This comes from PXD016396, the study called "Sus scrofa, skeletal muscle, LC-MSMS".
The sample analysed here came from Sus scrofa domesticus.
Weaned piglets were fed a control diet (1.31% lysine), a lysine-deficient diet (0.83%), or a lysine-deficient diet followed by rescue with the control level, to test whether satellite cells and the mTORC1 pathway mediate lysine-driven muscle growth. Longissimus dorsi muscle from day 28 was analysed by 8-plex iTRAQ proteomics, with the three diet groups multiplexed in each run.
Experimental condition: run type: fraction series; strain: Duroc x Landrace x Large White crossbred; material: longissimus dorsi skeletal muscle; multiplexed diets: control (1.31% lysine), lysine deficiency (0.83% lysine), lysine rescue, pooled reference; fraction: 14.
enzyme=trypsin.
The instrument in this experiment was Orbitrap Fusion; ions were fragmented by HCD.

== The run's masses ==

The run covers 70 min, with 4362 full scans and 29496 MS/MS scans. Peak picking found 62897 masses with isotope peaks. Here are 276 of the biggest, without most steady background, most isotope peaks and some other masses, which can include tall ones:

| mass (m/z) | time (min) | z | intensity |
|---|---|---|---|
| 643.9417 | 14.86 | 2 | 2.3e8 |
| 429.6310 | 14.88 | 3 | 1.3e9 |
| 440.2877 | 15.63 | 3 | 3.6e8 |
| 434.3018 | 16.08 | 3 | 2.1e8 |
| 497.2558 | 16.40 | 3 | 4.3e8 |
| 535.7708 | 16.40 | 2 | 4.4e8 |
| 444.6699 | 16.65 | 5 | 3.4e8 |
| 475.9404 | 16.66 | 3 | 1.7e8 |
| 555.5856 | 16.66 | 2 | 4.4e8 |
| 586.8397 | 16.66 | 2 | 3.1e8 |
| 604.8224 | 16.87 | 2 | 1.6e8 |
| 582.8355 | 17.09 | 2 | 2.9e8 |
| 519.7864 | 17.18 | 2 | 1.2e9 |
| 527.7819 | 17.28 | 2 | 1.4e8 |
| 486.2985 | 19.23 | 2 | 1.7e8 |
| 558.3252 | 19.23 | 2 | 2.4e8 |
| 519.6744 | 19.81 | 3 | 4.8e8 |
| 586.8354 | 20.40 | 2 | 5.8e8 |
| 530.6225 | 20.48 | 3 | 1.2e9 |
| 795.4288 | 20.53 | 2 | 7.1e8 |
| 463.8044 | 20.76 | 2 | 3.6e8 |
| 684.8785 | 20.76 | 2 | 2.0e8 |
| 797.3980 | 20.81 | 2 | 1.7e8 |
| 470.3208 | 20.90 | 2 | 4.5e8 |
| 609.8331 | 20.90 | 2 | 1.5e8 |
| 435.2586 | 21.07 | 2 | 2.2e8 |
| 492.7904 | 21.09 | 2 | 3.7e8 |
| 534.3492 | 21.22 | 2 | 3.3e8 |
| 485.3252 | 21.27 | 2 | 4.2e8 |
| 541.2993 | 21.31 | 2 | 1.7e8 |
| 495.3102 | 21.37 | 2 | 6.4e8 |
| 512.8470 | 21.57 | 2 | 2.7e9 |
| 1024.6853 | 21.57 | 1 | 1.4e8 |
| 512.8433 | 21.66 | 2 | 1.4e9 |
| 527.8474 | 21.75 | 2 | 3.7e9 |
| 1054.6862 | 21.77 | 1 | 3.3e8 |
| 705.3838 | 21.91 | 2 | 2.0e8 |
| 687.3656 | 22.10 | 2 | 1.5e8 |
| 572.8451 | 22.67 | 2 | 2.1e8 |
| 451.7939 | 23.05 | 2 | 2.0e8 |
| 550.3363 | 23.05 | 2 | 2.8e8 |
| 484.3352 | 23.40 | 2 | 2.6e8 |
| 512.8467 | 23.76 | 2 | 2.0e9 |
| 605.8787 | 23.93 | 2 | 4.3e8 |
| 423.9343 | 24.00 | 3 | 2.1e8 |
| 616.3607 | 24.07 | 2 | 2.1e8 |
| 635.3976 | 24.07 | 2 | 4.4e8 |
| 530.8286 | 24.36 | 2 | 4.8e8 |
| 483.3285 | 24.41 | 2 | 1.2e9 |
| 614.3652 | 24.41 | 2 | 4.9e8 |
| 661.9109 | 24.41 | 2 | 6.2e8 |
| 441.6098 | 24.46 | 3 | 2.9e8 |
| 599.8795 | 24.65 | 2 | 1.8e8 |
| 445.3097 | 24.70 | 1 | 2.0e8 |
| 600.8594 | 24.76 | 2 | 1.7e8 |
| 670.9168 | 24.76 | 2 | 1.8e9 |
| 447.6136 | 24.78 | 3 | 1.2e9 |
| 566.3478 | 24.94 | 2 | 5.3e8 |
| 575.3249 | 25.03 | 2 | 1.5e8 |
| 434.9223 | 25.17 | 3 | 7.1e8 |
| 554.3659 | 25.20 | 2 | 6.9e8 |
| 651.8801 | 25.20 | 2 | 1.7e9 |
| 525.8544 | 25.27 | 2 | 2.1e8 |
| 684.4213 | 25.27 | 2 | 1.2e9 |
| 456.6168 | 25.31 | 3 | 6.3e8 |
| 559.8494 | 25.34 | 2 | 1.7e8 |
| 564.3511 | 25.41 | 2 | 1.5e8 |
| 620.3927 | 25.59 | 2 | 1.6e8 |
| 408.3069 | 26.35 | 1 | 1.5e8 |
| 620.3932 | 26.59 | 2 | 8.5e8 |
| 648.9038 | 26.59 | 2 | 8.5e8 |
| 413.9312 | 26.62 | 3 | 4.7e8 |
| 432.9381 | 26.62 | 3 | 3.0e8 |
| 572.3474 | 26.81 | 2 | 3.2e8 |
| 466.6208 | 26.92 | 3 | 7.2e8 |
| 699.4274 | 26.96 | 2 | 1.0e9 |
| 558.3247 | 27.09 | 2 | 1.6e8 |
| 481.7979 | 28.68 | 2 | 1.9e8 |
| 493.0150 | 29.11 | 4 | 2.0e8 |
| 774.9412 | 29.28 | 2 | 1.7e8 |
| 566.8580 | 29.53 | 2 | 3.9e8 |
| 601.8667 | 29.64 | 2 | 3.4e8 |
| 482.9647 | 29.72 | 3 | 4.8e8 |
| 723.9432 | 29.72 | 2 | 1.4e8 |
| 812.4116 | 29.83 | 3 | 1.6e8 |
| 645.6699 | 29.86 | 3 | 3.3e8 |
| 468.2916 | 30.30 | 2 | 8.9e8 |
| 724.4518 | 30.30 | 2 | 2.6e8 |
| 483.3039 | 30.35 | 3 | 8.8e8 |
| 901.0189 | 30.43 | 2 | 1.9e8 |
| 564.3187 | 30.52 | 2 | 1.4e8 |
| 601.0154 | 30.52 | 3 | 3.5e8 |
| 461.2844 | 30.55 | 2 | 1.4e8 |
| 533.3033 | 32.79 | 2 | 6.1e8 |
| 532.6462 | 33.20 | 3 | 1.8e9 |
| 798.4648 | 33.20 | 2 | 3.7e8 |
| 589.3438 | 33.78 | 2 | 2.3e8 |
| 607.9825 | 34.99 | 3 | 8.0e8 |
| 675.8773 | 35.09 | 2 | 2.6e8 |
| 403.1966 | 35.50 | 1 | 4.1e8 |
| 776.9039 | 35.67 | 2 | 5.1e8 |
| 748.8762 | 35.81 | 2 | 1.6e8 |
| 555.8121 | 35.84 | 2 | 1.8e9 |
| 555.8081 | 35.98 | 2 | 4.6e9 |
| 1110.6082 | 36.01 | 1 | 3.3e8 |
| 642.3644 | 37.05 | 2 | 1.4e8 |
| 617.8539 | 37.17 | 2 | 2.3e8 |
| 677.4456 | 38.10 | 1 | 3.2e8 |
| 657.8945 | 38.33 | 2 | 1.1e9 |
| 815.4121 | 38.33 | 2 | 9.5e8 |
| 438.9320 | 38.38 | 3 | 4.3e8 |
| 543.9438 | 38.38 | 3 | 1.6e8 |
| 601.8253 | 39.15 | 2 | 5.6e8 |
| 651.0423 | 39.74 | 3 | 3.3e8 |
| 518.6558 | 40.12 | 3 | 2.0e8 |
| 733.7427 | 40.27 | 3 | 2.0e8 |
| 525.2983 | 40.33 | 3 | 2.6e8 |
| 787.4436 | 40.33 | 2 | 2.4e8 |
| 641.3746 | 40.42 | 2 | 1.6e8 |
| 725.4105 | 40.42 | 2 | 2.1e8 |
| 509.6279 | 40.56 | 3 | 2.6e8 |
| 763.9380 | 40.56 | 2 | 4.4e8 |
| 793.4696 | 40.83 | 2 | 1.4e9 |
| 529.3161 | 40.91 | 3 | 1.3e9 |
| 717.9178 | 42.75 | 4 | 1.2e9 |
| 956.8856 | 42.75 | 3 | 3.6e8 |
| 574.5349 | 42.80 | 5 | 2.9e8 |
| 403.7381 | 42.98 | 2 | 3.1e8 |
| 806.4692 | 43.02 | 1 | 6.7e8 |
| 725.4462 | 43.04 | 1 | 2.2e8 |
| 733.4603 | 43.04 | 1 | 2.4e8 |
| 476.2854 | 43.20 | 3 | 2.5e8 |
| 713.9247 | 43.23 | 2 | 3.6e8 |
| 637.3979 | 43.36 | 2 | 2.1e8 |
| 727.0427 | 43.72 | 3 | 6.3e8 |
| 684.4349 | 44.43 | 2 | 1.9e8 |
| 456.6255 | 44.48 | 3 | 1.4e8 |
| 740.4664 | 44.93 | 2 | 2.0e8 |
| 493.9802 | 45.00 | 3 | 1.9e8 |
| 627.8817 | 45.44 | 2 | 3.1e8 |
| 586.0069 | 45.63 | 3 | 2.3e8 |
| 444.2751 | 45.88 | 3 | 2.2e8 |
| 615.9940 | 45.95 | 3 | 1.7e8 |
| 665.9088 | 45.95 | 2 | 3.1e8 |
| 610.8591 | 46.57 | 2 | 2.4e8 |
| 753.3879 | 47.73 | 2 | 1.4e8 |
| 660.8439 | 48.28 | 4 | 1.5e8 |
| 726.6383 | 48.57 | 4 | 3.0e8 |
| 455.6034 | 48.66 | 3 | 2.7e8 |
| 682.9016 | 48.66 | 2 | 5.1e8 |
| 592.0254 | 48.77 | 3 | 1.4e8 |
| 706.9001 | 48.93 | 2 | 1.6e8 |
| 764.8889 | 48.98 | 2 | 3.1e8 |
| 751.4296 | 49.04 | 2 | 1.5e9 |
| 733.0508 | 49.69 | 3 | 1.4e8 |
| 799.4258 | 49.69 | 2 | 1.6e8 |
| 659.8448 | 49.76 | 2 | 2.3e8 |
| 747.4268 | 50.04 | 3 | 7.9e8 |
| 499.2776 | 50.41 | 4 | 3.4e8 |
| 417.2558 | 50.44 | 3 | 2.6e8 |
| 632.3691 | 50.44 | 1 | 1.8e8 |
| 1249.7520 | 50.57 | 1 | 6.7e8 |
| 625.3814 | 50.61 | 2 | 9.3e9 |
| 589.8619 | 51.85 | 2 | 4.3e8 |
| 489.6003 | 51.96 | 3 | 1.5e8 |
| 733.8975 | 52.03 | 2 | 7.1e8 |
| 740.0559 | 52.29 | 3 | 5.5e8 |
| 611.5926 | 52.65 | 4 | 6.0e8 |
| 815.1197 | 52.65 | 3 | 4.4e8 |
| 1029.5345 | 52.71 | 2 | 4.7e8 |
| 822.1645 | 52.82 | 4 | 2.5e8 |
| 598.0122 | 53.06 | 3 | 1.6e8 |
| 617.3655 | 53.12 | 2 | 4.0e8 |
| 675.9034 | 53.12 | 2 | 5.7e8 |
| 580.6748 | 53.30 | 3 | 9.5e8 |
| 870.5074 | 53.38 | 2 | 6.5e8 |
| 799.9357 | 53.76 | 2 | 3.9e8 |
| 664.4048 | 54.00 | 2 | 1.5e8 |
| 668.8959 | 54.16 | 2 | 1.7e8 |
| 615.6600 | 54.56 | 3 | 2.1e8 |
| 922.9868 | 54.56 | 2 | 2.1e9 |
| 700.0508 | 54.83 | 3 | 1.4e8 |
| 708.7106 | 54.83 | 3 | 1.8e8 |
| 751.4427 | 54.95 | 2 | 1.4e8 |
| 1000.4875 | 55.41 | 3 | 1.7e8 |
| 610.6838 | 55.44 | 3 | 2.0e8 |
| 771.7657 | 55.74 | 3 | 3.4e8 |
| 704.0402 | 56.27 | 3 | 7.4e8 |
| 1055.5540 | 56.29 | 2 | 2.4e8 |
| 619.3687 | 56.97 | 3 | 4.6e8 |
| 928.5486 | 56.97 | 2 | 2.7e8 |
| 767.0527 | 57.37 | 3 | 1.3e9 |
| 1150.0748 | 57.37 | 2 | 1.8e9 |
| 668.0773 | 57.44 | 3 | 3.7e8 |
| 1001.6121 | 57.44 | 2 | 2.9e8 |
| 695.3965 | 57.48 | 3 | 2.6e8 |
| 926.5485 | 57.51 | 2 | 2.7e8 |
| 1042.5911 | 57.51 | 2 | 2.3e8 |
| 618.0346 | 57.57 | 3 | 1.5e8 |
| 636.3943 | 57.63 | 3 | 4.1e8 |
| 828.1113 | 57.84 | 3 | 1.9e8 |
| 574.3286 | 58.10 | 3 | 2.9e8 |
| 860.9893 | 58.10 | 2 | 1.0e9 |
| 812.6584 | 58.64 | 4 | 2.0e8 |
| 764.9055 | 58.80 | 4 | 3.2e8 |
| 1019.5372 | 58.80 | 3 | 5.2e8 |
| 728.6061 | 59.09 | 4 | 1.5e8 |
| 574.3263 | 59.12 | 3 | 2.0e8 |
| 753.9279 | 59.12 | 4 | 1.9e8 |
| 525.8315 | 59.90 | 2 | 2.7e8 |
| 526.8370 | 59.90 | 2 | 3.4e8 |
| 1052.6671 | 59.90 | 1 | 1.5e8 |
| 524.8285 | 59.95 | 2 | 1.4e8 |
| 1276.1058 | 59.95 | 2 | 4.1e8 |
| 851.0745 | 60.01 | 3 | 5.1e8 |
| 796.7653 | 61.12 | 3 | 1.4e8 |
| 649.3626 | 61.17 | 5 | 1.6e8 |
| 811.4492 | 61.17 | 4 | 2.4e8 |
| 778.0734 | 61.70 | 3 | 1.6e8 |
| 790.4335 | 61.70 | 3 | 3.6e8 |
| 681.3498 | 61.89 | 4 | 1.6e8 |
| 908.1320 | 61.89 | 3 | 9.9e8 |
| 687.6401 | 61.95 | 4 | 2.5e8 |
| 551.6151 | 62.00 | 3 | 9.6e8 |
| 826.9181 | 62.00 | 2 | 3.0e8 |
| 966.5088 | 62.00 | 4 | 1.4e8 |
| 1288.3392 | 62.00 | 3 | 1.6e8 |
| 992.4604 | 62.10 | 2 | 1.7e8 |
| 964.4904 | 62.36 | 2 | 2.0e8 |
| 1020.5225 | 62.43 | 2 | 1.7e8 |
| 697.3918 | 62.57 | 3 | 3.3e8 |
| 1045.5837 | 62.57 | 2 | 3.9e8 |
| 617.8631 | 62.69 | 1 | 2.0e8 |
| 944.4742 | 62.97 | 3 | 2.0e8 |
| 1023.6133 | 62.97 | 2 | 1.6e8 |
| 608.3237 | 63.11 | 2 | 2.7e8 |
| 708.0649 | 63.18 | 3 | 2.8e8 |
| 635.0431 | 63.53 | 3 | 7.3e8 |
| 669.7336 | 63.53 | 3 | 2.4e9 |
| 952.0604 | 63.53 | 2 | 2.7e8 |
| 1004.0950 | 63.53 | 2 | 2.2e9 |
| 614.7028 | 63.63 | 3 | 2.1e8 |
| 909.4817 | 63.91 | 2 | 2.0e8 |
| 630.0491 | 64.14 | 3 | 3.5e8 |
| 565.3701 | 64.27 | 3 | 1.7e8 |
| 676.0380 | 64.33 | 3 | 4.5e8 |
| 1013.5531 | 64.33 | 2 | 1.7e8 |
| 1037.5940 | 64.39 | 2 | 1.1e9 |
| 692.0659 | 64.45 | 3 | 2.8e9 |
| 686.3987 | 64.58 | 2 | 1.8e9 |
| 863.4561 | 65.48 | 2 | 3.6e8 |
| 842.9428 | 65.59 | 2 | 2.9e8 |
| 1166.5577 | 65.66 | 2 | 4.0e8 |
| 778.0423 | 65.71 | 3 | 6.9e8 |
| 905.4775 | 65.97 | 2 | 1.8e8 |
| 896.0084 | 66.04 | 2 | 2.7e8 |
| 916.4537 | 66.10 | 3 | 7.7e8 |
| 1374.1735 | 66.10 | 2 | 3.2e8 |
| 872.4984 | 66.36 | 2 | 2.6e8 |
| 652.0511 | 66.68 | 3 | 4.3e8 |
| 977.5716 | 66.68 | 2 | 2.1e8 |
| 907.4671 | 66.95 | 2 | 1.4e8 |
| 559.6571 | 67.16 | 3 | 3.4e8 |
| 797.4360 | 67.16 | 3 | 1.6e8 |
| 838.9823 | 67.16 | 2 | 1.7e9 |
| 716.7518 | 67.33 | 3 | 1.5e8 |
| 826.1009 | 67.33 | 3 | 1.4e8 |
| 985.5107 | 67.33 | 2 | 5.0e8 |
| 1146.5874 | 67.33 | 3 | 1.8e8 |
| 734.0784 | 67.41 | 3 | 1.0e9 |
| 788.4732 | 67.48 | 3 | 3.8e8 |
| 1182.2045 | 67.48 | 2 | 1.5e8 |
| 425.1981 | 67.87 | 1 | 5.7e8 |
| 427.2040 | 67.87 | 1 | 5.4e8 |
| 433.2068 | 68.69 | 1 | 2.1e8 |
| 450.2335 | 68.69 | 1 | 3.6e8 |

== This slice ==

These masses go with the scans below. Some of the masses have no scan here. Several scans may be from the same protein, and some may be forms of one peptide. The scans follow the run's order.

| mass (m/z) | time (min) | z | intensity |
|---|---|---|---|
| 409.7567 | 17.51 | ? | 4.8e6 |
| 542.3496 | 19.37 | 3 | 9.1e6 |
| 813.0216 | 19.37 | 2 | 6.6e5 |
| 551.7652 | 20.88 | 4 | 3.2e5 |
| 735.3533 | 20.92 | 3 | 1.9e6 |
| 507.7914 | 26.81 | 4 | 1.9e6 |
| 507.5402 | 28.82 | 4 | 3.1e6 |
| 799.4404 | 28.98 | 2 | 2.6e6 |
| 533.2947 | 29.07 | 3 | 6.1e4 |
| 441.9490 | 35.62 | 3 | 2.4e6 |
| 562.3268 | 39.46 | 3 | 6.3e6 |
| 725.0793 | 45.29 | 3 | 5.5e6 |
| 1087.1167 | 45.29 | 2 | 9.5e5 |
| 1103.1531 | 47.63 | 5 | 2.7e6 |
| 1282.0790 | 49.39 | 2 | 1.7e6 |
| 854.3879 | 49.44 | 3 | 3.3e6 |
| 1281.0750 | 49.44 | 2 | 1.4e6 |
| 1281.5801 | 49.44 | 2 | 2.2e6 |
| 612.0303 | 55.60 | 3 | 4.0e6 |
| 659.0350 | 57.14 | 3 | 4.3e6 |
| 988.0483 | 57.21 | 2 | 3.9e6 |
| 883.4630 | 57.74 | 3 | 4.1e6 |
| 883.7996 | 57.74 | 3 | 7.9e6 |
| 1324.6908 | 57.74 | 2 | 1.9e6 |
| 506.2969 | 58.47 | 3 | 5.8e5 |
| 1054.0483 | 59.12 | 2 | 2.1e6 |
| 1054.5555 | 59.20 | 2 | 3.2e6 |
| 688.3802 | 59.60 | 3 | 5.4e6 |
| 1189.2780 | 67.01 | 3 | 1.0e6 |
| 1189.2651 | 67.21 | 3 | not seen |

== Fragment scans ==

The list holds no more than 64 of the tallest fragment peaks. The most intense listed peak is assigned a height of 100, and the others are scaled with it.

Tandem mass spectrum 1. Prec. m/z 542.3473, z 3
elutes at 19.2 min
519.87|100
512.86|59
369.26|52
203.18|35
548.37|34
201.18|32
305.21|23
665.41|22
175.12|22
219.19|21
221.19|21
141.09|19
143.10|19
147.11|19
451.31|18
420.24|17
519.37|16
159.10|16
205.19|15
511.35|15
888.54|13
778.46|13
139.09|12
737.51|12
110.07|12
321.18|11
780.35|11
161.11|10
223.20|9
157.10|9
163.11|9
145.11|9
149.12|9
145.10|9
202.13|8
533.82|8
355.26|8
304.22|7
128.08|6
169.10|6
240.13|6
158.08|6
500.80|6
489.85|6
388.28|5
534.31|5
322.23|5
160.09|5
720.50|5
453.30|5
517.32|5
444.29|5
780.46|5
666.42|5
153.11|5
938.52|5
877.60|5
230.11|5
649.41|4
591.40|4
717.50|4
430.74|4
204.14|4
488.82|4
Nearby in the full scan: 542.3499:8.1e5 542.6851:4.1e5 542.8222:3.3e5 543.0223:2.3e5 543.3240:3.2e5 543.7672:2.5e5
Possible identities:
1. [iTRAQ8plex]-K[iTRAQ8plex]PAATPK[iTRAQ8plex], 0.90
Fragment annotation: {"369.26": "b(1)²⁺", "548.37": "y(2)", "305.21": "intact tag", "451.31": "y(1)", "888.54": "y(6)", "737.51": "b(1)", "453.30": "b(3)²⁺", "444.29": "b(3)-H2O²⁺", "877.60": "a(3)", "649.41": "y(3)", "488.82": "b(4)²⁺"}

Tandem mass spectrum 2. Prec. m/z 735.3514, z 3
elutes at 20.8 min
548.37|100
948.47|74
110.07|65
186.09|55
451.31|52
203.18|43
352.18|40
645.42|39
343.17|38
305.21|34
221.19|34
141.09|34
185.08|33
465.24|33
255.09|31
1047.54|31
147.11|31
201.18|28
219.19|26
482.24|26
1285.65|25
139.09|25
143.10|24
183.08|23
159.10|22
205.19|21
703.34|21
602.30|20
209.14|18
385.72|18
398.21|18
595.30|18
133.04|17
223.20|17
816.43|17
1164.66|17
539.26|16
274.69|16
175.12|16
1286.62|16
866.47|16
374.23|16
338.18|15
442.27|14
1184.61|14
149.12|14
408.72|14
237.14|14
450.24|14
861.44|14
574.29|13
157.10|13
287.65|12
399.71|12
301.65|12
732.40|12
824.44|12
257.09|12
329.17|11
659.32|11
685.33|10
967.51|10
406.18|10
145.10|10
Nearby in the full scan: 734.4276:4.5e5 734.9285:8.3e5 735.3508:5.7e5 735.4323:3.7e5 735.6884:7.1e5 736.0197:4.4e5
Possible identities:
1. [iTRAQ8plex]-C[Carbamidomethyl]HTIM[Oxidation]NC[Carbamidomethyl]TGTC[Carbamidomethyl]PK[iTRAQ8plex], 0.99
Fragment annotation: {"548.37": "y(2)", "110.07": "imm. H", "451.31": "y(1)", "352.18": "b(3)²⁺", "343.17": "b(3)-H2O²⁺", "465.24": "b(1)", "482.24": "b(5)²⁺", "703.34": "b(3)", "602.30": "b(2)", "133.04": "imm. C(cam)", "816.43": "b(4)", "539.26": "b(6)²⁺", "274.69": "y(2)²⁺", "866.47": "y(5)", "408.72": "b(4)²⁺", "574.29": "a(2)", "399.71": "b(4)-H2O²⁺", "301.65": "b(2)²⁺", "685.33": "b(3)-H2O", "967.51": "y(6)"}

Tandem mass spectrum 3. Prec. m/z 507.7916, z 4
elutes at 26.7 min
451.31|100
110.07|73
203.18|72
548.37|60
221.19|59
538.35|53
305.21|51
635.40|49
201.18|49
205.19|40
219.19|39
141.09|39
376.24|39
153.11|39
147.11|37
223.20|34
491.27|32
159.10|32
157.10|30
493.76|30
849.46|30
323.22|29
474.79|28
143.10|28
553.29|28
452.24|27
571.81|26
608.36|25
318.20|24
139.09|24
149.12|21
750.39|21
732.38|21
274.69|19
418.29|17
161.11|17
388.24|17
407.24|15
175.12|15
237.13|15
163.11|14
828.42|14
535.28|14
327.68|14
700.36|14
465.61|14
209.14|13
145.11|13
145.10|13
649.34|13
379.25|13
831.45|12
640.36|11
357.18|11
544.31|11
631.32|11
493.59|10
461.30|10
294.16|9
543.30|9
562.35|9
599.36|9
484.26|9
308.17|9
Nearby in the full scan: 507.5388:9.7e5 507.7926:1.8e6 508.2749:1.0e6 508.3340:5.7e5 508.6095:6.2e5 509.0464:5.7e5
Possible identities: no reliable match

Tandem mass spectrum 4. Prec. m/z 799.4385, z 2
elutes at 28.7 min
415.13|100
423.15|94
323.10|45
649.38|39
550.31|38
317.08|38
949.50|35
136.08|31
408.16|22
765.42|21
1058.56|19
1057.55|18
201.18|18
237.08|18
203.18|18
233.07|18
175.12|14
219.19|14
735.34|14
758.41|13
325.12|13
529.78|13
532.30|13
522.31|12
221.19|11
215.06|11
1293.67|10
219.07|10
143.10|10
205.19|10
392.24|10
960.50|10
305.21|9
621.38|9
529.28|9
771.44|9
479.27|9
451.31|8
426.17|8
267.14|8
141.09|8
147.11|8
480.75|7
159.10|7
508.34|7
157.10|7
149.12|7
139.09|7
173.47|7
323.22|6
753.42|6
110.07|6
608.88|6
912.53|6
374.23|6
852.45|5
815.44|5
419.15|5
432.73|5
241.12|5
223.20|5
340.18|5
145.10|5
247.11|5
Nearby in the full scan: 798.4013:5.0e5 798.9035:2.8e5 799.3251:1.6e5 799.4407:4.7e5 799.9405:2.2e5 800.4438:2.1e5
Possible identities:
1. [iTRAQ8plex]-SSAVPSPC[Carbamidomethyl]GK[iTRAQ8plex], 0.99
Fragment annotation: {"649.38": "b(4)", "550.31": "b(3)", "949.50": "y(6)", "765.42": "y(4)", "532.30": "b(3)-H2O", "522.31": "a(3)", "392.24": "b(1)", "305.21": "intact tag", "621.38": "a(4)", "479.27": "b(2)", "451.31": "y(1)", "508.34": "y(2)", "852.45": "y(5)", "815.44": "b(6)-H2O"}

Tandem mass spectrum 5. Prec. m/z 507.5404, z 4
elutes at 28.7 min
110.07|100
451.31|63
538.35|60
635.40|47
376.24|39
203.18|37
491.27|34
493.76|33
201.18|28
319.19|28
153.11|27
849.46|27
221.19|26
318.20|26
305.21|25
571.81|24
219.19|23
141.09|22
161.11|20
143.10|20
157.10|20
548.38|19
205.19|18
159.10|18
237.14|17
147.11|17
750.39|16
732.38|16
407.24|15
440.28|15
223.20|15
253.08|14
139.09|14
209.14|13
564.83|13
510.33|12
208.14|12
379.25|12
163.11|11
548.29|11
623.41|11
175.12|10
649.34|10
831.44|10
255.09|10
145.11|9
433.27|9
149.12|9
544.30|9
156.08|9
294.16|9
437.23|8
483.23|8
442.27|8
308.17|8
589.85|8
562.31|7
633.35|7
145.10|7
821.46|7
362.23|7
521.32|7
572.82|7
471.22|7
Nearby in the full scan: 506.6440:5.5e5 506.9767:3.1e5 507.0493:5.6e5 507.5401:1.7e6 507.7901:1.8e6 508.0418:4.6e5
Possible identities:
1. [iTRAQ8plex]-AN[Deamidated]GTTVHVGIHPSK[iTRAQ8plex], 0.99
Fragment annotation: {"110.07": "imm. H", "451.31": "y(1)", "538.35": "y(2)", "635.40": "y(3)", "376.24": "b(1)", "491.27": "b(2)", "493.76": "b(7)²⁺", "849.46": "b(6)", "318.20": "y(3)²⁺", "571.81": "b(9)²⁺", "157.10": "VG internal", "237.14": "VH internal", "750.39": "b(5)", "732.38": "b(5)-H2O", "407.24": "HVGI internal", "209.14": "VH-CO internal", "548.29": "b(3)", "649.34": "b(4)", "831.44": "b(6)-H2O", "294.16": "HVG internal", "308.17": "GIH internal", "589.85": "y(8)²⁺", "821.46": "a(6)", "521.32": "y(7)²⁺"}

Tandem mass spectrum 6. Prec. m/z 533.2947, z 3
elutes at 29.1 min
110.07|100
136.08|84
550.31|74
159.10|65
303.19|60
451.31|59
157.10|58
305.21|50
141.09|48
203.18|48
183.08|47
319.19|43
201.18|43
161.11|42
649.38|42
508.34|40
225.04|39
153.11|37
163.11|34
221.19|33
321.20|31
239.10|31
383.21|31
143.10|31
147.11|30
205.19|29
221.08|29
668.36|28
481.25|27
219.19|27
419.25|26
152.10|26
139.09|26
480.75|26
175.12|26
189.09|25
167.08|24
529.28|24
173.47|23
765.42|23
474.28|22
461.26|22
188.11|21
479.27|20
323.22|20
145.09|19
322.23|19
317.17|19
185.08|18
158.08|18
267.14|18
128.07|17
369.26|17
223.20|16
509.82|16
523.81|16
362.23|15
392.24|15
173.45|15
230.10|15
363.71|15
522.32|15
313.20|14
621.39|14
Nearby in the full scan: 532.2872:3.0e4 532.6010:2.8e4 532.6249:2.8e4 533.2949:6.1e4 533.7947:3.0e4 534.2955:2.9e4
Same neutral mass as scan 4, at another charge and at about the same time. Recurring here: that scan's b(1), b(2), b(3), b(4), y(1), y(2) and y(4).
Possible identities:
1. [iTRAQ8plex]-SSAVPSPC[Carbamidomethyl]GK[iTRAQ8plex], 0.99
Fragment annotation: {"550.31": "b(3)", "451.31": "y(1)", "649.38": "b(4)", "508.34": "y(2)", "383.21": "y(4)²⁺", "668.36": "y(3)", "765.42": "y(4)", "461.26": "b(2)-H2O", "479.27": "b(2)", "392.24": "b(1)", "522.32": "a(3)", "621.39": "a(4)"}

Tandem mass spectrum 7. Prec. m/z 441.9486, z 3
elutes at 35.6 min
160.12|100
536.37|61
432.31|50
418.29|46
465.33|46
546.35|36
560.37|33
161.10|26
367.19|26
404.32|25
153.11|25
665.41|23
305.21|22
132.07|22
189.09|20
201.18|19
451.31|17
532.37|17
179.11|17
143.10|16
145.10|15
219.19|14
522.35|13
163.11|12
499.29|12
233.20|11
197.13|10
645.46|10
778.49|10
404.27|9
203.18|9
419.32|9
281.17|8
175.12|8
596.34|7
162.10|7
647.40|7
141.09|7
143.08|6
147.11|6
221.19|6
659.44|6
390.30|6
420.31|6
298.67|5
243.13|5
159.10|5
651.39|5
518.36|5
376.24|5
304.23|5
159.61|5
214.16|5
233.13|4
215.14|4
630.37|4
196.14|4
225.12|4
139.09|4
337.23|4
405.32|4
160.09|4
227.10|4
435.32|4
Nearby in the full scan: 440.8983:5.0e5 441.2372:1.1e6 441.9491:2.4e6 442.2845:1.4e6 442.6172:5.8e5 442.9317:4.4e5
Possible identities:
1. [iTRAQ8plex]-IAALEAK[iTRAQ8plex], 0.35
2. [iTRAQ8plex]-LVGMPAK[iTRAQ8plex], 0.15
The evidence is split between these peptides.
Fragment annotation under the best match: {"418.29": "b(1)", "560.37": "b(3)", "305.21": "intact tag", "451.31": "y(1)", "532.37": "a(3)", "522.35": "y(2)", "390.30": "a(1)", "651.39": "y(3)"}

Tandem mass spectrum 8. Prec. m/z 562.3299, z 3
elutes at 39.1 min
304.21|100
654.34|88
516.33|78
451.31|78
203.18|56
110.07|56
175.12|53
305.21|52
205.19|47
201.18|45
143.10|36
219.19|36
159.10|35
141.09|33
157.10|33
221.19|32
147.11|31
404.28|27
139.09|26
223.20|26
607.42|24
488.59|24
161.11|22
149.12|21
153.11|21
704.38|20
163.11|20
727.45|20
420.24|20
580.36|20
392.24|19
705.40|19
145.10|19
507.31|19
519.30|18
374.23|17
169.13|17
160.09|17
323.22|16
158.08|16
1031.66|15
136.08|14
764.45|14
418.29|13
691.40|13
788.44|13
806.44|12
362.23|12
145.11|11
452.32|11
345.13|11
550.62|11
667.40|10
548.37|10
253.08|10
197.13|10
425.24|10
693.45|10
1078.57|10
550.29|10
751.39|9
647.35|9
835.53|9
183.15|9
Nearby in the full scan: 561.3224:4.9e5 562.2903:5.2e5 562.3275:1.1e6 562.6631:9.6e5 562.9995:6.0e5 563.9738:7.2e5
Possible identities:
1. [iTRAQ8plex]-SFDPVLDK[iTRAQ8plex]R, 0.99
Fragment annotation: {"304.21": "y(2)²⁺", "654.34": "b(3)", "516.33": "y(6)²⁺", "175.12": "y(1)", "607.42": "y(2)", "392.24": "b(1)", "1031.66": "y(6)", "1078.57": "b(7)", "751.39": "b(4)", "835.53": "y(4)"}

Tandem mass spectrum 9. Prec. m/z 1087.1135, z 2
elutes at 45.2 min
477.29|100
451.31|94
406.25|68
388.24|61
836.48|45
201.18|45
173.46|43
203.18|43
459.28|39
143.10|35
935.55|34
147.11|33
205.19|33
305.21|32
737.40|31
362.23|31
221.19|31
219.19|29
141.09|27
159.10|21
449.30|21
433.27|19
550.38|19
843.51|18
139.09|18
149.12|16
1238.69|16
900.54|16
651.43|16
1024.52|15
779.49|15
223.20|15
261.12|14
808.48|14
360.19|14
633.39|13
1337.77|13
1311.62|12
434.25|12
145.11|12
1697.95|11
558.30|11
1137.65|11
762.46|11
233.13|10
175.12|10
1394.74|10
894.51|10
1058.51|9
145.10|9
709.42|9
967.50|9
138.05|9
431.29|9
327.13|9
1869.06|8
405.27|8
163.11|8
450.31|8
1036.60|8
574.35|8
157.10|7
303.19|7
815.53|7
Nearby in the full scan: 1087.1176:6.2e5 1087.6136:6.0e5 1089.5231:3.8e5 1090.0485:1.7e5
Possible identities:
1. [iTRAQ8plex]-TAPYVVTGSVDQTVK[iTRAQ8plex], 0.99
Fragment annotation: {"477.29": "b(2)", "451.31": "y(1)", "406.25": "b(1)", "836.48": "b(5)", "459.28": "b(2)-H2O", "935.55": "b(6)", "305.21": "intact tag", "737.40": "b(4)", "449.30": "a(2)", "550.38": "y(2)", "1238.69": "y(9)", "651.43": "y(3)", "779.49": "y(4)", "261.12": "PY internal", "808.48": "a(5)", "360.19": "PYV internal", "1337.77": "y(10)", "1137.65": "y(8)", "762.46": "y(4)-NH3", "233.13": "PY-CO internal", "1394.74": "b(11)", "894.51": "y(5)", "709.42": "a(4)", "1036.60": "b(7)", "574.35": "b(3)"}

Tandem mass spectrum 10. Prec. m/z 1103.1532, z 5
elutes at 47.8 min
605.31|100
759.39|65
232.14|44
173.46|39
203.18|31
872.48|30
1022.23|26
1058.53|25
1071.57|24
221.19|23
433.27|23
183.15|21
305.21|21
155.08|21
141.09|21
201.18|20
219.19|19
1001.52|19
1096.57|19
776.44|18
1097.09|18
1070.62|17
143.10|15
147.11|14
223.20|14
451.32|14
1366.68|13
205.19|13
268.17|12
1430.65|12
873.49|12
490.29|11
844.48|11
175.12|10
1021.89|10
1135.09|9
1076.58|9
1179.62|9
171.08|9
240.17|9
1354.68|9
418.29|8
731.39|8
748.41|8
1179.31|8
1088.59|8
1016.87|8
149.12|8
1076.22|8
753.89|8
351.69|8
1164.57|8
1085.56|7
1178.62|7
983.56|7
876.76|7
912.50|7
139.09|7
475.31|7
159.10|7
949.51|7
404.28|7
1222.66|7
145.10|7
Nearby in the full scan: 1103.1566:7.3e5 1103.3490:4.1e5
Possible identities: no reliable match

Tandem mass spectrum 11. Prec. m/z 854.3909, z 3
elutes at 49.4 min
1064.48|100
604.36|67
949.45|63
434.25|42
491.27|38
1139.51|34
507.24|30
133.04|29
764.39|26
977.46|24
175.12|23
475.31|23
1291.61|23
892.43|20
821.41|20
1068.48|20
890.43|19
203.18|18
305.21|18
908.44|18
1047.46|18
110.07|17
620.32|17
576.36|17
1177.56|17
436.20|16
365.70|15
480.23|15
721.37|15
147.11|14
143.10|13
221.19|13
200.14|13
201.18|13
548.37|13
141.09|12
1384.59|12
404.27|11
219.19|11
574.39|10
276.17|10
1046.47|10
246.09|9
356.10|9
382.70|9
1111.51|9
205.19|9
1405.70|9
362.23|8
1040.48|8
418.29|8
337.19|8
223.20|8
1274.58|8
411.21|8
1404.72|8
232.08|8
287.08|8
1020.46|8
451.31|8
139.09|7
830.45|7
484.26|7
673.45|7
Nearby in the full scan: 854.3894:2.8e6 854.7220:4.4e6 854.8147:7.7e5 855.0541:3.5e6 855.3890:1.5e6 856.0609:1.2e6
Possible identities:
1. [iTRAQ8plex]-EGIC[Carbamidomethyl]GSC[Carbamidomethyl]AMNIN[Deamidated]GGNTLAC[Carbamidomethyl]TR, 0.90
Fragment annotation: {"1064.48": "y(10)", "604.36": "b(3)", "949.45": "y(9)", "434.25": "b(1)", "491.27": "b(2)", "1139.51": "b(8)", "507.24": "y(4)", "133.04": "imm. C(cam)", "764.39": "b(4)", "175.12": "y(1)", "1291.61": "y(12)", "892.43": "y(8)", "821.41": "b(5)", "1068.48": "b(7)", "890.43": "b(6)-H2O", "908.44": "b(6)", "1047.46": "y(10)-NH3", "620.32": "y(5)", "576.36": "a(3)", "1177.56": "y(11)", "436.20": "y(3)", "721.37": "y(6)", "1384.59": "b(10)", "276.17": "y(2)", "1046.47": "y(10)-H2O", "246.09": "MN internal", "1111.51": "a(8)", "1040.48": "a(7)", "1274.58": "y(12)-NH3", "232.08": "C[Carbamidomethyl]A internal"}

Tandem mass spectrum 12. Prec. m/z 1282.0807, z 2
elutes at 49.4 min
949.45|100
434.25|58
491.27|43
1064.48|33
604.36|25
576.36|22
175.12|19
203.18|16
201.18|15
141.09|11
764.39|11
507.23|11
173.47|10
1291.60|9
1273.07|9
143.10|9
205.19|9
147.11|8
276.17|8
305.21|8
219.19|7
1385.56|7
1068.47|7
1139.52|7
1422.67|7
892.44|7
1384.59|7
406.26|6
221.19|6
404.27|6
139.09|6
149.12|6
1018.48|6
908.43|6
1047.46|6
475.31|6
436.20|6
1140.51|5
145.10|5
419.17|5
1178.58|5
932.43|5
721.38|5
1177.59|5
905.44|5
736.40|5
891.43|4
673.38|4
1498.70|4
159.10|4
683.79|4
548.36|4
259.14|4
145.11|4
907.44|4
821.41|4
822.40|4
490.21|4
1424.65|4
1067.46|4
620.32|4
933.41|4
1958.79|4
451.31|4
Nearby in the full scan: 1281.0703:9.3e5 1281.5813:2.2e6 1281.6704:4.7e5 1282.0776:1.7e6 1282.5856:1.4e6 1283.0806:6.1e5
Possible identities:
1. [iTRAQ8plex]-EGIC[Carbamidomethyl]GSC[Carbamidomethyl]AMNIN[Deamidated]GGNTLAC[Carbamidomethyl]TR with an M+2 precursor, 0.90
Fragment annotation: {"949.45": "y(9)", "434.25": "b(1)", "491.27": "b(2)", "1064.48": "y(10)", "604.36": "b(3)", "576.36": "a(3)", "175.12": "y(1)", "764.39": "b(4)", "507.23": "y(4)", "1291.60": "y(12)", "276.17": "y(2)", "1068.47": "b(7)", "1139.52": "b(8)", "1422.67": "y(13)", "892.44": "y(8)", "1384.59": "b(10)", "406.26": "a(1)", "908.43": "b(6)", "1047.46": "y(10)-NH3", "436.20": "y(3)", "419.17": "y(3)-NH3", "932.43": "y(9)-NH3", "721.38": "y(6)", "736.40": "a(4)", "259.14": "y(2)-NH3", "821.41": "b(5)", "490.21": "y(4)-NH3", "620.32": "y(5)"}

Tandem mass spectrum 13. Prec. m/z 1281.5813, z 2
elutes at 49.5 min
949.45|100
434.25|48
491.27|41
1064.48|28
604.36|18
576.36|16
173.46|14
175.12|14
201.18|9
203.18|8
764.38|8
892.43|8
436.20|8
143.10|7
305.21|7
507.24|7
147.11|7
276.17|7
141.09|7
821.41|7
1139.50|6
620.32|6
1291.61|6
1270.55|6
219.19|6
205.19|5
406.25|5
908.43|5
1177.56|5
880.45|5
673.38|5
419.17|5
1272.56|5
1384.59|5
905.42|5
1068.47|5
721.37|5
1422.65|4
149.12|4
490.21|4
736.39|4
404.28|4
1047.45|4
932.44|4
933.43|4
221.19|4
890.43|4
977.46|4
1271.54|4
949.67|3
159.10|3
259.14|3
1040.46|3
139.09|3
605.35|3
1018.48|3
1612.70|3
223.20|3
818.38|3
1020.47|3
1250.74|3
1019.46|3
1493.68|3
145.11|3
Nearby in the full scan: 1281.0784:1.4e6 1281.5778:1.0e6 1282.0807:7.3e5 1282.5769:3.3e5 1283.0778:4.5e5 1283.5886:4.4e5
Possible identities:
1. [iTRAQ8plex]-EGIC[Carbamidomethyl]GSC[Carbamidomethyl]AMNIN[Deamidated]GGNTLAC[Carbamidomethyl]TR with an M+1 precursor, 0.90
Fragment annotation: {"949.45": "y(9)", "434.25": "b(1)", "491.27": "b(2)", "1064.48": "y(10)", "604.36": "b(3)", "576.36": "a(3)", "175.12": "y(1)", "764.38": "b(4)", "892.43": "y(8)", "436.20": "y(3)", "507.24": "y(4)", "276.17": "y(2)", "821.41": "b(5)", "1139.50": "b(8)", "620.32": "y(5)", "1291.61": "y(12)", "1270.55": "b(9)", "406.25": "a(1)", "908.43": "b(6)", "1177.56": "y(11)", "880.45": "a(6)", "419.17": "y(3)-NH3", "1272.56": "p-NH3²⁺", "1384.59": "b(10)", "1068.47": "b(7)", "721.37": "y(6)", "1422.65": "y(13)", "490.21": "y(4)-NH3", "1047.45": "y(10)-NH3", "932.44": "y(9)-NH3", "890.43": "b(6)-H2O", "259.14": "y(2)-NH3", "1612.70": "b(12)", "818.38": "y(7)-NH3", "1493.68": "y(14)"}

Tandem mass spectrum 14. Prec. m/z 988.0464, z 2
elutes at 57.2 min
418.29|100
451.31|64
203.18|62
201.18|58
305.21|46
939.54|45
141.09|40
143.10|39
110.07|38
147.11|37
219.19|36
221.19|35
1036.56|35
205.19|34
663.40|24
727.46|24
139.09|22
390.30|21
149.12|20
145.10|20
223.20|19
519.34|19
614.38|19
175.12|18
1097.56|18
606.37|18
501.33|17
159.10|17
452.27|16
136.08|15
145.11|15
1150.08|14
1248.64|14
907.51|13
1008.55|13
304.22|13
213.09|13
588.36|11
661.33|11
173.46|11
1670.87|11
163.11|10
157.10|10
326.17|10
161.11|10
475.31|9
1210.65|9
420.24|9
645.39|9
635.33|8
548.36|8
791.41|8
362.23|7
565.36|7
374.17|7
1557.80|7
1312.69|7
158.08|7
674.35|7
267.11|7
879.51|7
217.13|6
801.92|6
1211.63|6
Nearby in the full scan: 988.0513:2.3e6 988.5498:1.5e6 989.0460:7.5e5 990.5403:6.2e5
Possible identities:
1. [iTRAQ8plex]-ITSGPFEPDLYK[iTRAQ8plex], 0.99
Fragment annotation: {"418.29": "b(1)", "451.31": "y(1)", "939.54": "y(5)", "1036.56": "b(7)", "663.40": "b(4)", "727.46": "y(3)", "390.30": "a(1)", "519.34": "b(2)", "614.38": "y(2)", "606.37": "b(3)", "501.33": "b(2)-H2O", "136.08": "imm. Y", "1248.64": "b(9)", "907.51": "b(6)", "1008.55": "a(7)", "588.36": "b(3)-H2O", "326.17": "PDL internal", "645.39": "b(4)-H2O", "1557.80": "y(11)", "1312.69": "y(8)"}

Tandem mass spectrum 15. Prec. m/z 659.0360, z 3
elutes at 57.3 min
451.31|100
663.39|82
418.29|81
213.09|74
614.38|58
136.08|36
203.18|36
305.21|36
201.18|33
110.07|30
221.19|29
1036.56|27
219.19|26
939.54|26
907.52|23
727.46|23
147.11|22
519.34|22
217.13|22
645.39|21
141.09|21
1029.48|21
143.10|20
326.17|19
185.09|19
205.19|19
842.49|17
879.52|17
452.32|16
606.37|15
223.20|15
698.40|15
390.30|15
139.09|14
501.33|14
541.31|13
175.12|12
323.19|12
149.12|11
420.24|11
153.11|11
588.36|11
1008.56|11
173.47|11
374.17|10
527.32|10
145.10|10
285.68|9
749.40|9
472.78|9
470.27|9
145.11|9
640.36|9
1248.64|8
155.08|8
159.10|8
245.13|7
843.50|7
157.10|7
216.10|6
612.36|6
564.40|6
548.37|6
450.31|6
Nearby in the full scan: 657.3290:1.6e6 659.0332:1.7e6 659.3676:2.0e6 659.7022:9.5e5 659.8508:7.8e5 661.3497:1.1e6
The same neutral mass as scan 14, in a different charge state and at about the same time. Recurring here: that scan's b(4), b(6), b(7), b(9), y(1), y(2), y(3) and y(5).
Possible identities:
1. [iTRAQ8plex]-ITSGPFEPDLYK[iTRAQ8plex], 0.99
Fragment annotation: {"451.31": "y(1)", "663.39": "b(4)", "418.29": "b(1)", "213.09": "PD internal", "614.38": "y(2)", "136.08": "imm. Y", "1036.56": "b(7)", "939.54": "y(5)", "907.52": "b(6)", "727.46": "y(3)", "519.34": "b(2)", "217.13": "PF-CO internal", "645.39": "b(4)-H2O", "326.17": "PDL internal", "185.09": "PD-CO internal", "842.49": "y(4)", "879.52": "a(6)", "606.37": "b(3)", "390.30": "a(1)", "501.33": "b(2)-H2O", "588.36": "b(3)-H2O", "1008.56": "a(7)", "470.27": "y(5)²⁺", "1248.64": "b(9)", "155.08": "GP internal", "245.13": "PF internal"}

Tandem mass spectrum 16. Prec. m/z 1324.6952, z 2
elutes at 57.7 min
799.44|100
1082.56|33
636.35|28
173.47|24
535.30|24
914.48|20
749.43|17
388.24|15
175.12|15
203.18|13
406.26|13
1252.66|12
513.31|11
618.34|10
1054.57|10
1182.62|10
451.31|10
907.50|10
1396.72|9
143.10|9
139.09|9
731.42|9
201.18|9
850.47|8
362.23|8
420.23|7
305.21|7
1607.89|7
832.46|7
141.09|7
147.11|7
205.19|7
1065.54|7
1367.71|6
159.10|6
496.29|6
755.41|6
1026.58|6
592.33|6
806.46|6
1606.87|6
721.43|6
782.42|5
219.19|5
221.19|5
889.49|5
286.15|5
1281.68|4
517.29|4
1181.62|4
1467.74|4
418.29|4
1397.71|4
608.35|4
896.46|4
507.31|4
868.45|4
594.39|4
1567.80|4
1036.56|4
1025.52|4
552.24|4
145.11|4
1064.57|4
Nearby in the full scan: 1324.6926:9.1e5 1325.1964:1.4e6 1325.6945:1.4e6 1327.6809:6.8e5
Possible identities:
1. [iTRAQ8plex]-TETITGFQVDAVPAN[Deamidated]GQTPIQR, 0.98
Fragment annotation: {"799.44": "y(7)", "1082.56": "y(10)", "636.35": "b(3)", "535.30": "b(2)", "914.48": "y(8)", "749.43": "b(4)", "175.12": "y(1)", "406.26": "b(1)", "1252.66": "y(12)", "513.31": "y(4)", "618.34": "b(3)-H2O", "1054.57": "b(7)", "1182.62": "b(8)", "907.50": "b(6)", "1396.72": "b(10)", "731.42": "b(4)-H2O", "850.47": "b(5)", "305.21": "intact tag", "832.46": "b(5)-H2O", "1065.54": "y(10)-NH3", "1367.71": "y(13)", "496.29": "y(4)-NH3", "1026.58": "a(7)", "721.43": "a(4)", "782.42": "y(7)-NH3", "889.49": "b(6)-H2O", "286.15": "y(2)-NH3", "1281.68": "b(9)", "517.29": "b(2)-H2O", "1181.62": "y(11)", "1467.74": "b(11)", "608.35": "a(3)", "896.46": "y(8)-H2O", "507.31": "a(2)", "1036.56": "b(7)-H2O", "1064.57": "y(10)-H2O"}

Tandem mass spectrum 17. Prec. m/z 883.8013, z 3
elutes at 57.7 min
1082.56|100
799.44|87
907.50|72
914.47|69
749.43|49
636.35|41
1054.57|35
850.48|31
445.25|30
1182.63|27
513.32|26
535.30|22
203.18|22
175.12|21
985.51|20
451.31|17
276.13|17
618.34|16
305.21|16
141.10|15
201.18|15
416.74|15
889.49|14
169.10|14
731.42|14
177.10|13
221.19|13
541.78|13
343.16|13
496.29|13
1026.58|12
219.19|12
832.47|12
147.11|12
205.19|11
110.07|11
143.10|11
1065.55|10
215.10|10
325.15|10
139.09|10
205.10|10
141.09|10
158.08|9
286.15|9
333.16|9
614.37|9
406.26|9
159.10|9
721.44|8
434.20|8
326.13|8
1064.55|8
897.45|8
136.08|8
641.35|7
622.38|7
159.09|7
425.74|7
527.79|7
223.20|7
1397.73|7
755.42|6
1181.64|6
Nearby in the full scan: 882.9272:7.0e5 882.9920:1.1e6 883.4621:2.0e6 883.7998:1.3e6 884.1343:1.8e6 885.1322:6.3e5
Possible identities:
1. [iTRAQ8plex]-TETITGFQVDAVPAN[Deamidated]GQTPIQR with an M+1 precursor, 0.90
Fragment annotation: {"1082.56": "y(10)", "799.44": "y(7)", "907.50": "b(6)", "914.47": "y(8)", "749.43": "b(4)", "636.35": "b(3)", "1054.57": "b(7)", "850.48": "b(5)", "1182.63": "b(8)", "513.32": "y(4)", "535.30": "b(2)", "175.12": "y(1)", "985.51": "y(9)", "276.13": "FQ internal", "618.34": "b(3)-H2O", "141.10": "PA-CO internal", "889.49": "b(6)-H2O", "169.10": "PA internal", "731.42": "b(4)-H2O", "177.10": "GF-CO internal", "541.78": "y(10)²⁺", "343.16": "QVD internal", "496.29": "y(4)-NH3", "1026.58": "a(7)", "832.47": "b(5)-H2O", "1065.55": "y(10)-NH3", "215.10": "VD internal", "205.10": "GF internal", "286.15": "y(2)-NH3", "333.16": "GFQ internal", "614.37": "y(5)", "406.26": "b(1)", "721.44": "a(4)", "434.20": "TGFQ internal", "1064.55": "y(10)-H2O", "897.45": "y(8)-NH3", "1181.64": "y(11)"}

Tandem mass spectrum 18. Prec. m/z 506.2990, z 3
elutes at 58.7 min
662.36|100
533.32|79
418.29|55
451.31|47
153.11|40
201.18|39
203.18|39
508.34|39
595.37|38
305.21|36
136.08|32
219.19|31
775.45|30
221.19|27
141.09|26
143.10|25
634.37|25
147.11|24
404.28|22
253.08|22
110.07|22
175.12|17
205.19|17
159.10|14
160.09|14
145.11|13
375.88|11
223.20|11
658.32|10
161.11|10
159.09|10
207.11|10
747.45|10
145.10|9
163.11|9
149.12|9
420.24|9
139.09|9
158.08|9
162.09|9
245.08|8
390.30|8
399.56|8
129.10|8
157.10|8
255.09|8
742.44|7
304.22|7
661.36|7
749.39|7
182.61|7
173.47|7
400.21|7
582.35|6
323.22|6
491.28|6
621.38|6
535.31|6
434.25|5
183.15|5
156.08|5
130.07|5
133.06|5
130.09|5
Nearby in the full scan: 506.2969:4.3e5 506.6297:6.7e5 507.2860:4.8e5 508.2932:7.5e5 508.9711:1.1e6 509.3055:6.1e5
Possible identities:
1. [iTRAQ8plex]-IDELFSGK[iTRAQ8plex], 0.95
Fragment annotation: {"662.36": "b(3)", "533.32": "b(2)", "418.29": "b(1)", "451.31": "y(1)", "508.34": "y(2)", "595.37": "y(3)", "775.45": "b(4)", "634.37": "a(3)", "747.45": "a(4)", "390.30": "a(1)", "742.44": "y(4)"}

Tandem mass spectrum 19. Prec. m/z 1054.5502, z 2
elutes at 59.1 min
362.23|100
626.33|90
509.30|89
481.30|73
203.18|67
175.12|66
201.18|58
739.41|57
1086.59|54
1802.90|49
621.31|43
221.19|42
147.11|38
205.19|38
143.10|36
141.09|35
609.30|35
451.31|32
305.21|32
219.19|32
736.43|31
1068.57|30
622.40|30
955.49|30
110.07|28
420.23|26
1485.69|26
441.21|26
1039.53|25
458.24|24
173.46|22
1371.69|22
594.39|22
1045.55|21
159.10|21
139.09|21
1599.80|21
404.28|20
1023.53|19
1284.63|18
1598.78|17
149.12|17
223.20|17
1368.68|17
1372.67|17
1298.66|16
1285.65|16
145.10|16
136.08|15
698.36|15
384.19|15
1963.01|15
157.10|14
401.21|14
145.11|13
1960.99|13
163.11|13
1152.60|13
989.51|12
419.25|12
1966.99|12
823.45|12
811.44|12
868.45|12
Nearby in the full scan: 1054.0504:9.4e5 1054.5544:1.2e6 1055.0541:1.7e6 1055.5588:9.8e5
Possible identities:
1. [iTRAQ8plex]-GFLNSSELSELPAGPER with an M+1 precursor, 0.99
Fragment annotation: {"362.23": "b(1)", "626.33": "y(6)", "509.30": "b(2)", "481.30": "a(2)", "175.12": "y(1)", "739.41": "y(7)", "609.30": "y(6)-NH3", "736.43": "b(4)", "1068.57": "y(10)", "622.40": "b(3)", "955.49": "y(9)", "1485.69": "y(14)", "441.21": "y(4)-NH3", "1039.53": "b(7)", "458.24": "y(4)", "1371.69": "y(13)", "594.39": "a(3)", "1045.55": "p-NH3²⁺", "1284.63": "y(12)", "1598.78": "y(15)", "1368.68": "b(10)", "384.19": "y(3)-NH3", "401.21": "y(3)", "823.45": "b(5)", "868.45": "y(8)"}

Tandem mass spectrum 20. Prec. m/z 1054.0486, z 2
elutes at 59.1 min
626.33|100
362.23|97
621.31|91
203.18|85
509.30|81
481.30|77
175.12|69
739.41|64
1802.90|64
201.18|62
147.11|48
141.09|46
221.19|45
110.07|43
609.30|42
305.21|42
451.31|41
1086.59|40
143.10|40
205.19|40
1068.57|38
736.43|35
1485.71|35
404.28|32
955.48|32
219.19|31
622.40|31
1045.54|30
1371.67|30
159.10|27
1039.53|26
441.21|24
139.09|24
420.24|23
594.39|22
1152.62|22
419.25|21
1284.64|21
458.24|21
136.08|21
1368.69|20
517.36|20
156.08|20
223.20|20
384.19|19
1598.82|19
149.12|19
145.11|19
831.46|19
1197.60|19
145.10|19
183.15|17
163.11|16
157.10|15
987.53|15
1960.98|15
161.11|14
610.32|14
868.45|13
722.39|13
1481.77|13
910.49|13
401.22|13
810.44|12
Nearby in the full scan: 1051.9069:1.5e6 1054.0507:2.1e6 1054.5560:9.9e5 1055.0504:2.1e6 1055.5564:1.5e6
Possible identities:
1. [iTRAQ8plex]-GFLNSSELSELPAGPER, 0.99
Fragment annotation: {"626.33": "y(6)", "362.23": "b(1)", "509.30": "b(2)", "481.30": "a(2)", "175.12": "y(1)", "739.41": "y(7)", "609.30": "y(6)-NH3", "1068.57": "y(10)", "736.43": "b(4)", "1485.71": "y(14)", "955.48": "y(9)", "1045.54": "p-NH3²⁺", "1371.67": "y(13)", "1039.53": "b(7)", "441.21": "y(4)-NH3", "594.39": "a(3)", "1152.62": "b(8)", "1284.64": "y(12)", "458.24": "y(4)", "1368.69": "b(10)", "384.19": "y(3)-NH3", "1598.82": "y(15)", "1197.60": "y(11)", "868.45": "y(8)", "722.39": "y(7)-NH3", "1481.77": "b(11)", "910.49": "b(6)", "401.22": "y(3)"}

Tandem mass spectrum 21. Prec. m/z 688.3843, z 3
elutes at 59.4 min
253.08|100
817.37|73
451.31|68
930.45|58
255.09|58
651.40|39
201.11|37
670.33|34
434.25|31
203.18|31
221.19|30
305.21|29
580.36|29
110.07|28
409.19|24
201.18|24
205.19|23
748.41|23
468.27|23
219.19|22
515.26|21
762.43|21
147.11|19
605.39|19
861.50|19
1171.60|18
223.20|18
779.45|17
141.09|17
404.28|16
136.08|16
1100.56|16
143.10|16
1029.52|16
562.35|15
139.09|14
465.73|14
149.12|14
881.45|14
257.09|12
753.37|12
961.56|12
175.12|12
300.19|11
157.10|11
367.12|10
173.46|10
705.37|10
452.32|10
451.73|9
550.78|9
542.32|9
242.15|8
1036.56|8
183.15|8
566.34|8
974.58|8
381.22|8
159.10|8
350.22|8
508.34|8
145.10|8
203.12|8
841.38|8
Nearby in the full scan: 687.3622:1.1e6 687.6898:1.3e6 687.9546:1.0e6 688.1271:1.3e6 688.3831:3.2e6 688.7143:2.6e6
Possible identities:
1. [iTRAQ8plex]-YSDM[Oxidation]IVAAIQAEK[iTRAQ8plex], 0.99
Fragment annotation: {"817.37": "b(4)", "451.31": "y(1)", "930.45": "b(5)", "651.40": "y(3)", "670.33": "b(3)", "580.36": "y(2)", "468.27": "b(1)", "762.43": "y(4)-NH3", "1171.60": "b(8)", "779.45": "y(4)", "136.08": "imm. Y", "1100.56": "b(7)", "1029.52": "b(6)", "562.35": "y(2)-H2O", "753.37": "b(4)-CH4SO", "242.15": "VAA internal", "1036.56": "b(7)-CH4SO", "381.22": "y(4)-H2O²⁺"}

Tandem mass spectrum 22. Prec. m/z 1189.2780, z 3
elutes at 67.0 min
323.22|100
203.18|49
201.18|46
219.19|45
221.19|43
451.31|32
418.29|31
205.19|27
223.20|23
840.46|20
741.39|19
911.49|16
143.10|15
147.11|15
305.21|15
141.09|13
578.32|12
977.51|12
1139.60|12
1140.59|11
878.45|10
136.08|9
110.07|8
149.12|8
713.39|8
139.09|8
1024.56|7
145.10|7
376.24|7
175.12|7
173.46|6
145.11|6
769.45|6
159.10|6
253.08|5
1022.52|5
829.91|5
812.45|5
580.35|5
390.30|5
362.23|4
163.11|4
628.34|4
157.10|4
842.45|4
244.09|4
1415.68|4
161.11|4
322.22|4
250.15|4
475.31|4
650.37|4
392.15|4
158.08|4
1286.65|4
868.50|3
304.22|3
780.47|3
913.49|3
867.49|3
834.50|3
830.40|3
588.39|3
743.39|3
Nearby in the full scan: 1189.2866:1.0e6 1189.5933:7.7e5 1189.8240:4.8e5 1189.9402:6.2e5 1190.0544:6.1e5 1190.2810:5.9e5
Possible identities:
1. [iTRAQ8plex]-ASNTAEVYFDEVQVPTENVLGEVGGGFK[iTRAQ8plex] with an M+1 precursor, 0.40
2. [iTRAQ8plex]-IC[Carbamidomethyl]YVLREGANATSDVFHFTVEDGGGNK[iTRAQ8plex] with an M+1 precursor, 0.10
The evidence is split between these peptides.
Fragment annotation under the best match: {"451.31": "y(1)", "977.51": "b(7)", "1139.60": "y(19)²⁺", "1140.59": "b(8)", "878.45": "b(6)", "136.08": "imm. Y", "376.24": "b(1)", "769.45": "y(5)"}

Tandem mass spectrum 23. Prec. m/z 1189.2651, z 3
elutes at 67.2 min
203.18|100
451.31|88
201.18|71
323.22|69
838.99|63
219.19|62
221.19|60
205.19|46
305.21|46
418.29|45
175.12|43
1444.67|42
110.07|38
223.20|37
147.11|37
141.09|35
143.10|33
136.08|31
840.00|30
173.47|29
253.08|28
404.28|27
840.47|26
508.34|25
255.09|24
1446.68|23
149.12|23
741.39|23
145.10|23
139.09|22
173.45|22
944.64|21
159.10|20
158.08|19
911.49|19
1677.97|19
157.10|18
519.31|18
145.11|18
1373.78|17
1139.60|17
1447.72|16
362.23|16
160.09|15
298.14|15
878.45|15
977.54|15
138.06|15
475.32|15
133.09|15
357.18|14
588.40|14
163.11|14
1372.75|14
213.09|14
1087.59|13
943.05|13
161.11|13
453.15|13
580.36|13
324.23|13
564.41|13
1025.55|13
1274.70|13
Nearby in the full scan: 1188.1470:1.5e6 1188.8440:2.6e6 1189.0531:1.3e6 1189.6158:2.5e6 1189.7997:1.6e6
Possible identities:
1. [iTRAQ8plex]-ASNTAEVYFDEVQVPTEN[Deamidated]VLGEVGGGFK[iTRAQ8plex], 0.30
2. [iTRAQ8plex]-EQGSRVLIFSQM[Oxidation]TRVLDILEDYC[Carbamidomethyl]MWR, 0.15
3. [iTRAQ8plex]-ASNTAEVYFDEVQVPTENVLGEVGGGFK[iTRAQ8plex] with an M+1 precursor, 0.10
4. [iTRAQ8plex]-ASNTAEVYFDEVQ[Deamidated]VPTENVLGEVGGGFK[iTRAQ8plex], 0.05
Fragment annotation under the best match: {"451.31": "y(1)", "136.08": "imm. Y", "878.45": "b(6)", "977.54": "b(7)"}

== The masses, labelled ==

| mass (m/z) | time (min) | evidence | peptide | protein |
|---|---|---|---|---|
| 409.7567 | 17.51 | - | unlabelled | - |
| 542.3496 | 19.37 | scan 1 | [iTRAQ8plex]-K[iTRAQ8plex]PAATPK[iTRAQ8plex] | H1-0 |
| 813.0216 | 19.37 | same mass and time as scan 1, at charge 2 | [iTRAQ8plex]-K[iTRAQ8plex]PAATPK[iTRAQ8plex] | H1-0 |
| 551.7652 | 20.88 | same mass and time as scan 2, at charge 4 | [iTRAQ8plex]-C[Carbamidomethyl]HTIM[Oxidation]NC[Carbamidomethyl]TGTC[Carbamidomethyl]PK[iTRAQ8plex] | SDHB |
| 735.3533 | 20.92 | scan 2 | [iTRAQ8plex]-C[Carbamidomethyl]HTIM[Oxidation]NC[Carbamidomethyl]TGTC[Carbamidomethyl]PK[iTRAQ8plex] | SDHB |
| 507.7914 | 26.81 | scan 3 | unlabelled | - |
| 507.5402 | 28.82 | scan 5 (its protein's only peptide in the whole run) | [iTRAQ8plex]-AN[Deamidated]GTTVHVGIHPSK[iTRAQ8plex] | RPL26L1 (rests on one peptide) |
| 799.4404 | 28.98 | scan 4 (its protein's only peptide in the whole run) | [iTRAQ8plex]-SSAVPSPC[Carbamidomethyl]GK[iTRAQ8plex] | ACADVL (rests on one peptide) |
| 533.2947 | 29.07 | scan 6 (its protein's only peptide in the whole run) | [iTRAQ8plex]-SSAVPSPC[Carbamidomethyl]GK[iTRAQ8plex] | ACADVL (rests on one peptide) |
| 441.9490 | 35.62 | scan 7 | [iTRAQ8plex]-IAALEAK[iTRAQ8plex] (only a guess) | MYH9, if the peptide is right |
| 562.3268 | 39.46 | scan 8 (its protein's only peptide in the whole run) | [iTRAQ8plex]-SFDPVLDK[iTRAQ8plex]R | COQ3 (rests on one peptide) |
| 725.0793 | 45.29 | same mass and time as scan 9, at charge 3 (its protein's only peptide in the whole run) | [iTRAQ8plex]-TAPYVVTGSVDQTVK[iTRAQ8plex] | PAFAH1B1 (rests on one peptide) |
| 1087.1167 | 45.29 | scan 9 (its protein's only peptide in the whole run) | [iTRAQ8plex]-TAPYVVTGSVDQTVK[iTRAQ8plex] | PAFAH1B1 (rests on one peptide) |
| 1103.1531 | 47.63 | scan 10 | unlabelled | - |
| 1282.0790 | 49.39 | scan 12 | [iTRAQ8plex]-EGIC[Carbamidomethyl]GSC[Carbamidomethyl]AMNIN[Deamidated]GGNTLAC[Carbamidomethyl]TR with an M+2 precursor | SDHB |
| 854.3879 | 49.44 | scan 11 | [iTRAQ8plex]-EGIC[Carbamidomethyl]GSC[Carbamidomethyl]AMNIN[Deamidated]GGNTLAC[Carbamidomethyl]TR | SDHB |
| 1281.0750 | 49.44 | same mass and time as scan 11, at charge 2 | [iTRAQ8plex]-EGIC[Carbamidomethyl]GSC[Carbamidomethyl]AMNIN[Deamidated]GGNTLAC[Carbamidomethyl]TR | SDHB |
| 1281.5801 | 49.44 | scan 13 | [iTRAQ8plex]-EGIC[Carbamidomethyl]GSC[Carbamidomethyl]AMNIN[Deamidated]GGNTLAC[Carbamidomethyl]TR with an M+1 precursor | SDHB |
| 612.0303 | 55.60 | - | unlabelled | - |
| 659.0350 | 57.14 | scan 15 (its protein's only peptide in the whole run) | [iTRAQ8plex]-ITSGPFEPDLYK[iTRAQ8plex] | PA2G4 (rests on one peptide) |
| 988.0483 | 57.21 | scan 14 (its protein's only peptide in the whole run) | [iTRAQ8plex]-ITSGPFEPDLYK[iTRAQ8plex] | PA2G4 (rests on one peptide) |
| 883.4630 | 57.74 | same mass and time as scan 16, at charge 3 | [iTRAQ8plex]-TETITGFQVDAVPAN[Deamidated]GQTPIQR | FN1 |
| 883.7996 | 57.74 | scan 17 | [iTRAQ8plex]-TETITGFQVDAVPAN[Deamidated]GQTPIQR with an M+1 precursor | FN1 |
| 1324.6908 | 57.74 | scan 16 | [iTRAQ8plex]-TETITGFQVDAVPAN[Deamidated]GQTPIQR | FN1 |
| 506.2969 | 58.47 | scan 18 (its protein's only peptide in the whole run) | [iTRAQ8plex]-IDELFSGK[iTRAQ8plex] | CD81 (rests on one peptide) |
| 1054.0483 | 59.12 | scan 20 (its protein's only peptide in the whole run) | [iTRAQ8plex]-GFLNSSELSELPAGPER | TSFM (rests on one peptide) |
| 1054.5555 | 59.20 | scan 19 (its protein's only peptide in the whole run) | [iTRAQ8plex]-GFLNSSELSELPAGPER with an M+1 precursor | TSFM (rests on one peptide) |
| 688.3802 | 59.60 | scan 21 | [iTRAQ8plex]-YSDM[Oxidation]IVAAIQAEK[iTRAQ8plex] | H1-0 |
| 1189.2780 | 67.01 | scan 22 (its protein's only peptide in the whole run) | [iTRAQ8plex]-ASNTAEVYFDEVQVPTENVLGEVGGGFK[iTRAQ8plex] with an M+1 precursor (only a guess) | ACADVL, if the peptide is right (rests on one peptide) |
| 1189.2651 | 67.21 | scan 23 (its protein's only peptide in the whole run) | [iTRAQ8plex]-ASNTAEVYFDEVQVPTEN[Deamidated]VLGEVGGGFK[iTRAQ8plex] (only a guess) | ACADVL, if the peptide is right (rests on one peptide) |

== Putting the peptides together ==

- Scans 1 and 21: 2 peptides of Histone H1.0 (H1-0, A0A8D1FQW2). These scans cover residues 28-40 and 149-155 of its 194 residues.
- Scans 2, 11, 12 and 13: 2 peptides of Succinate dehydrogenase [ubiquinone] iron-sulfur subunit, mitochondrial (SDHB, Q007T0). These scans cover residues 95-115 and 243-255 of its 280 residues.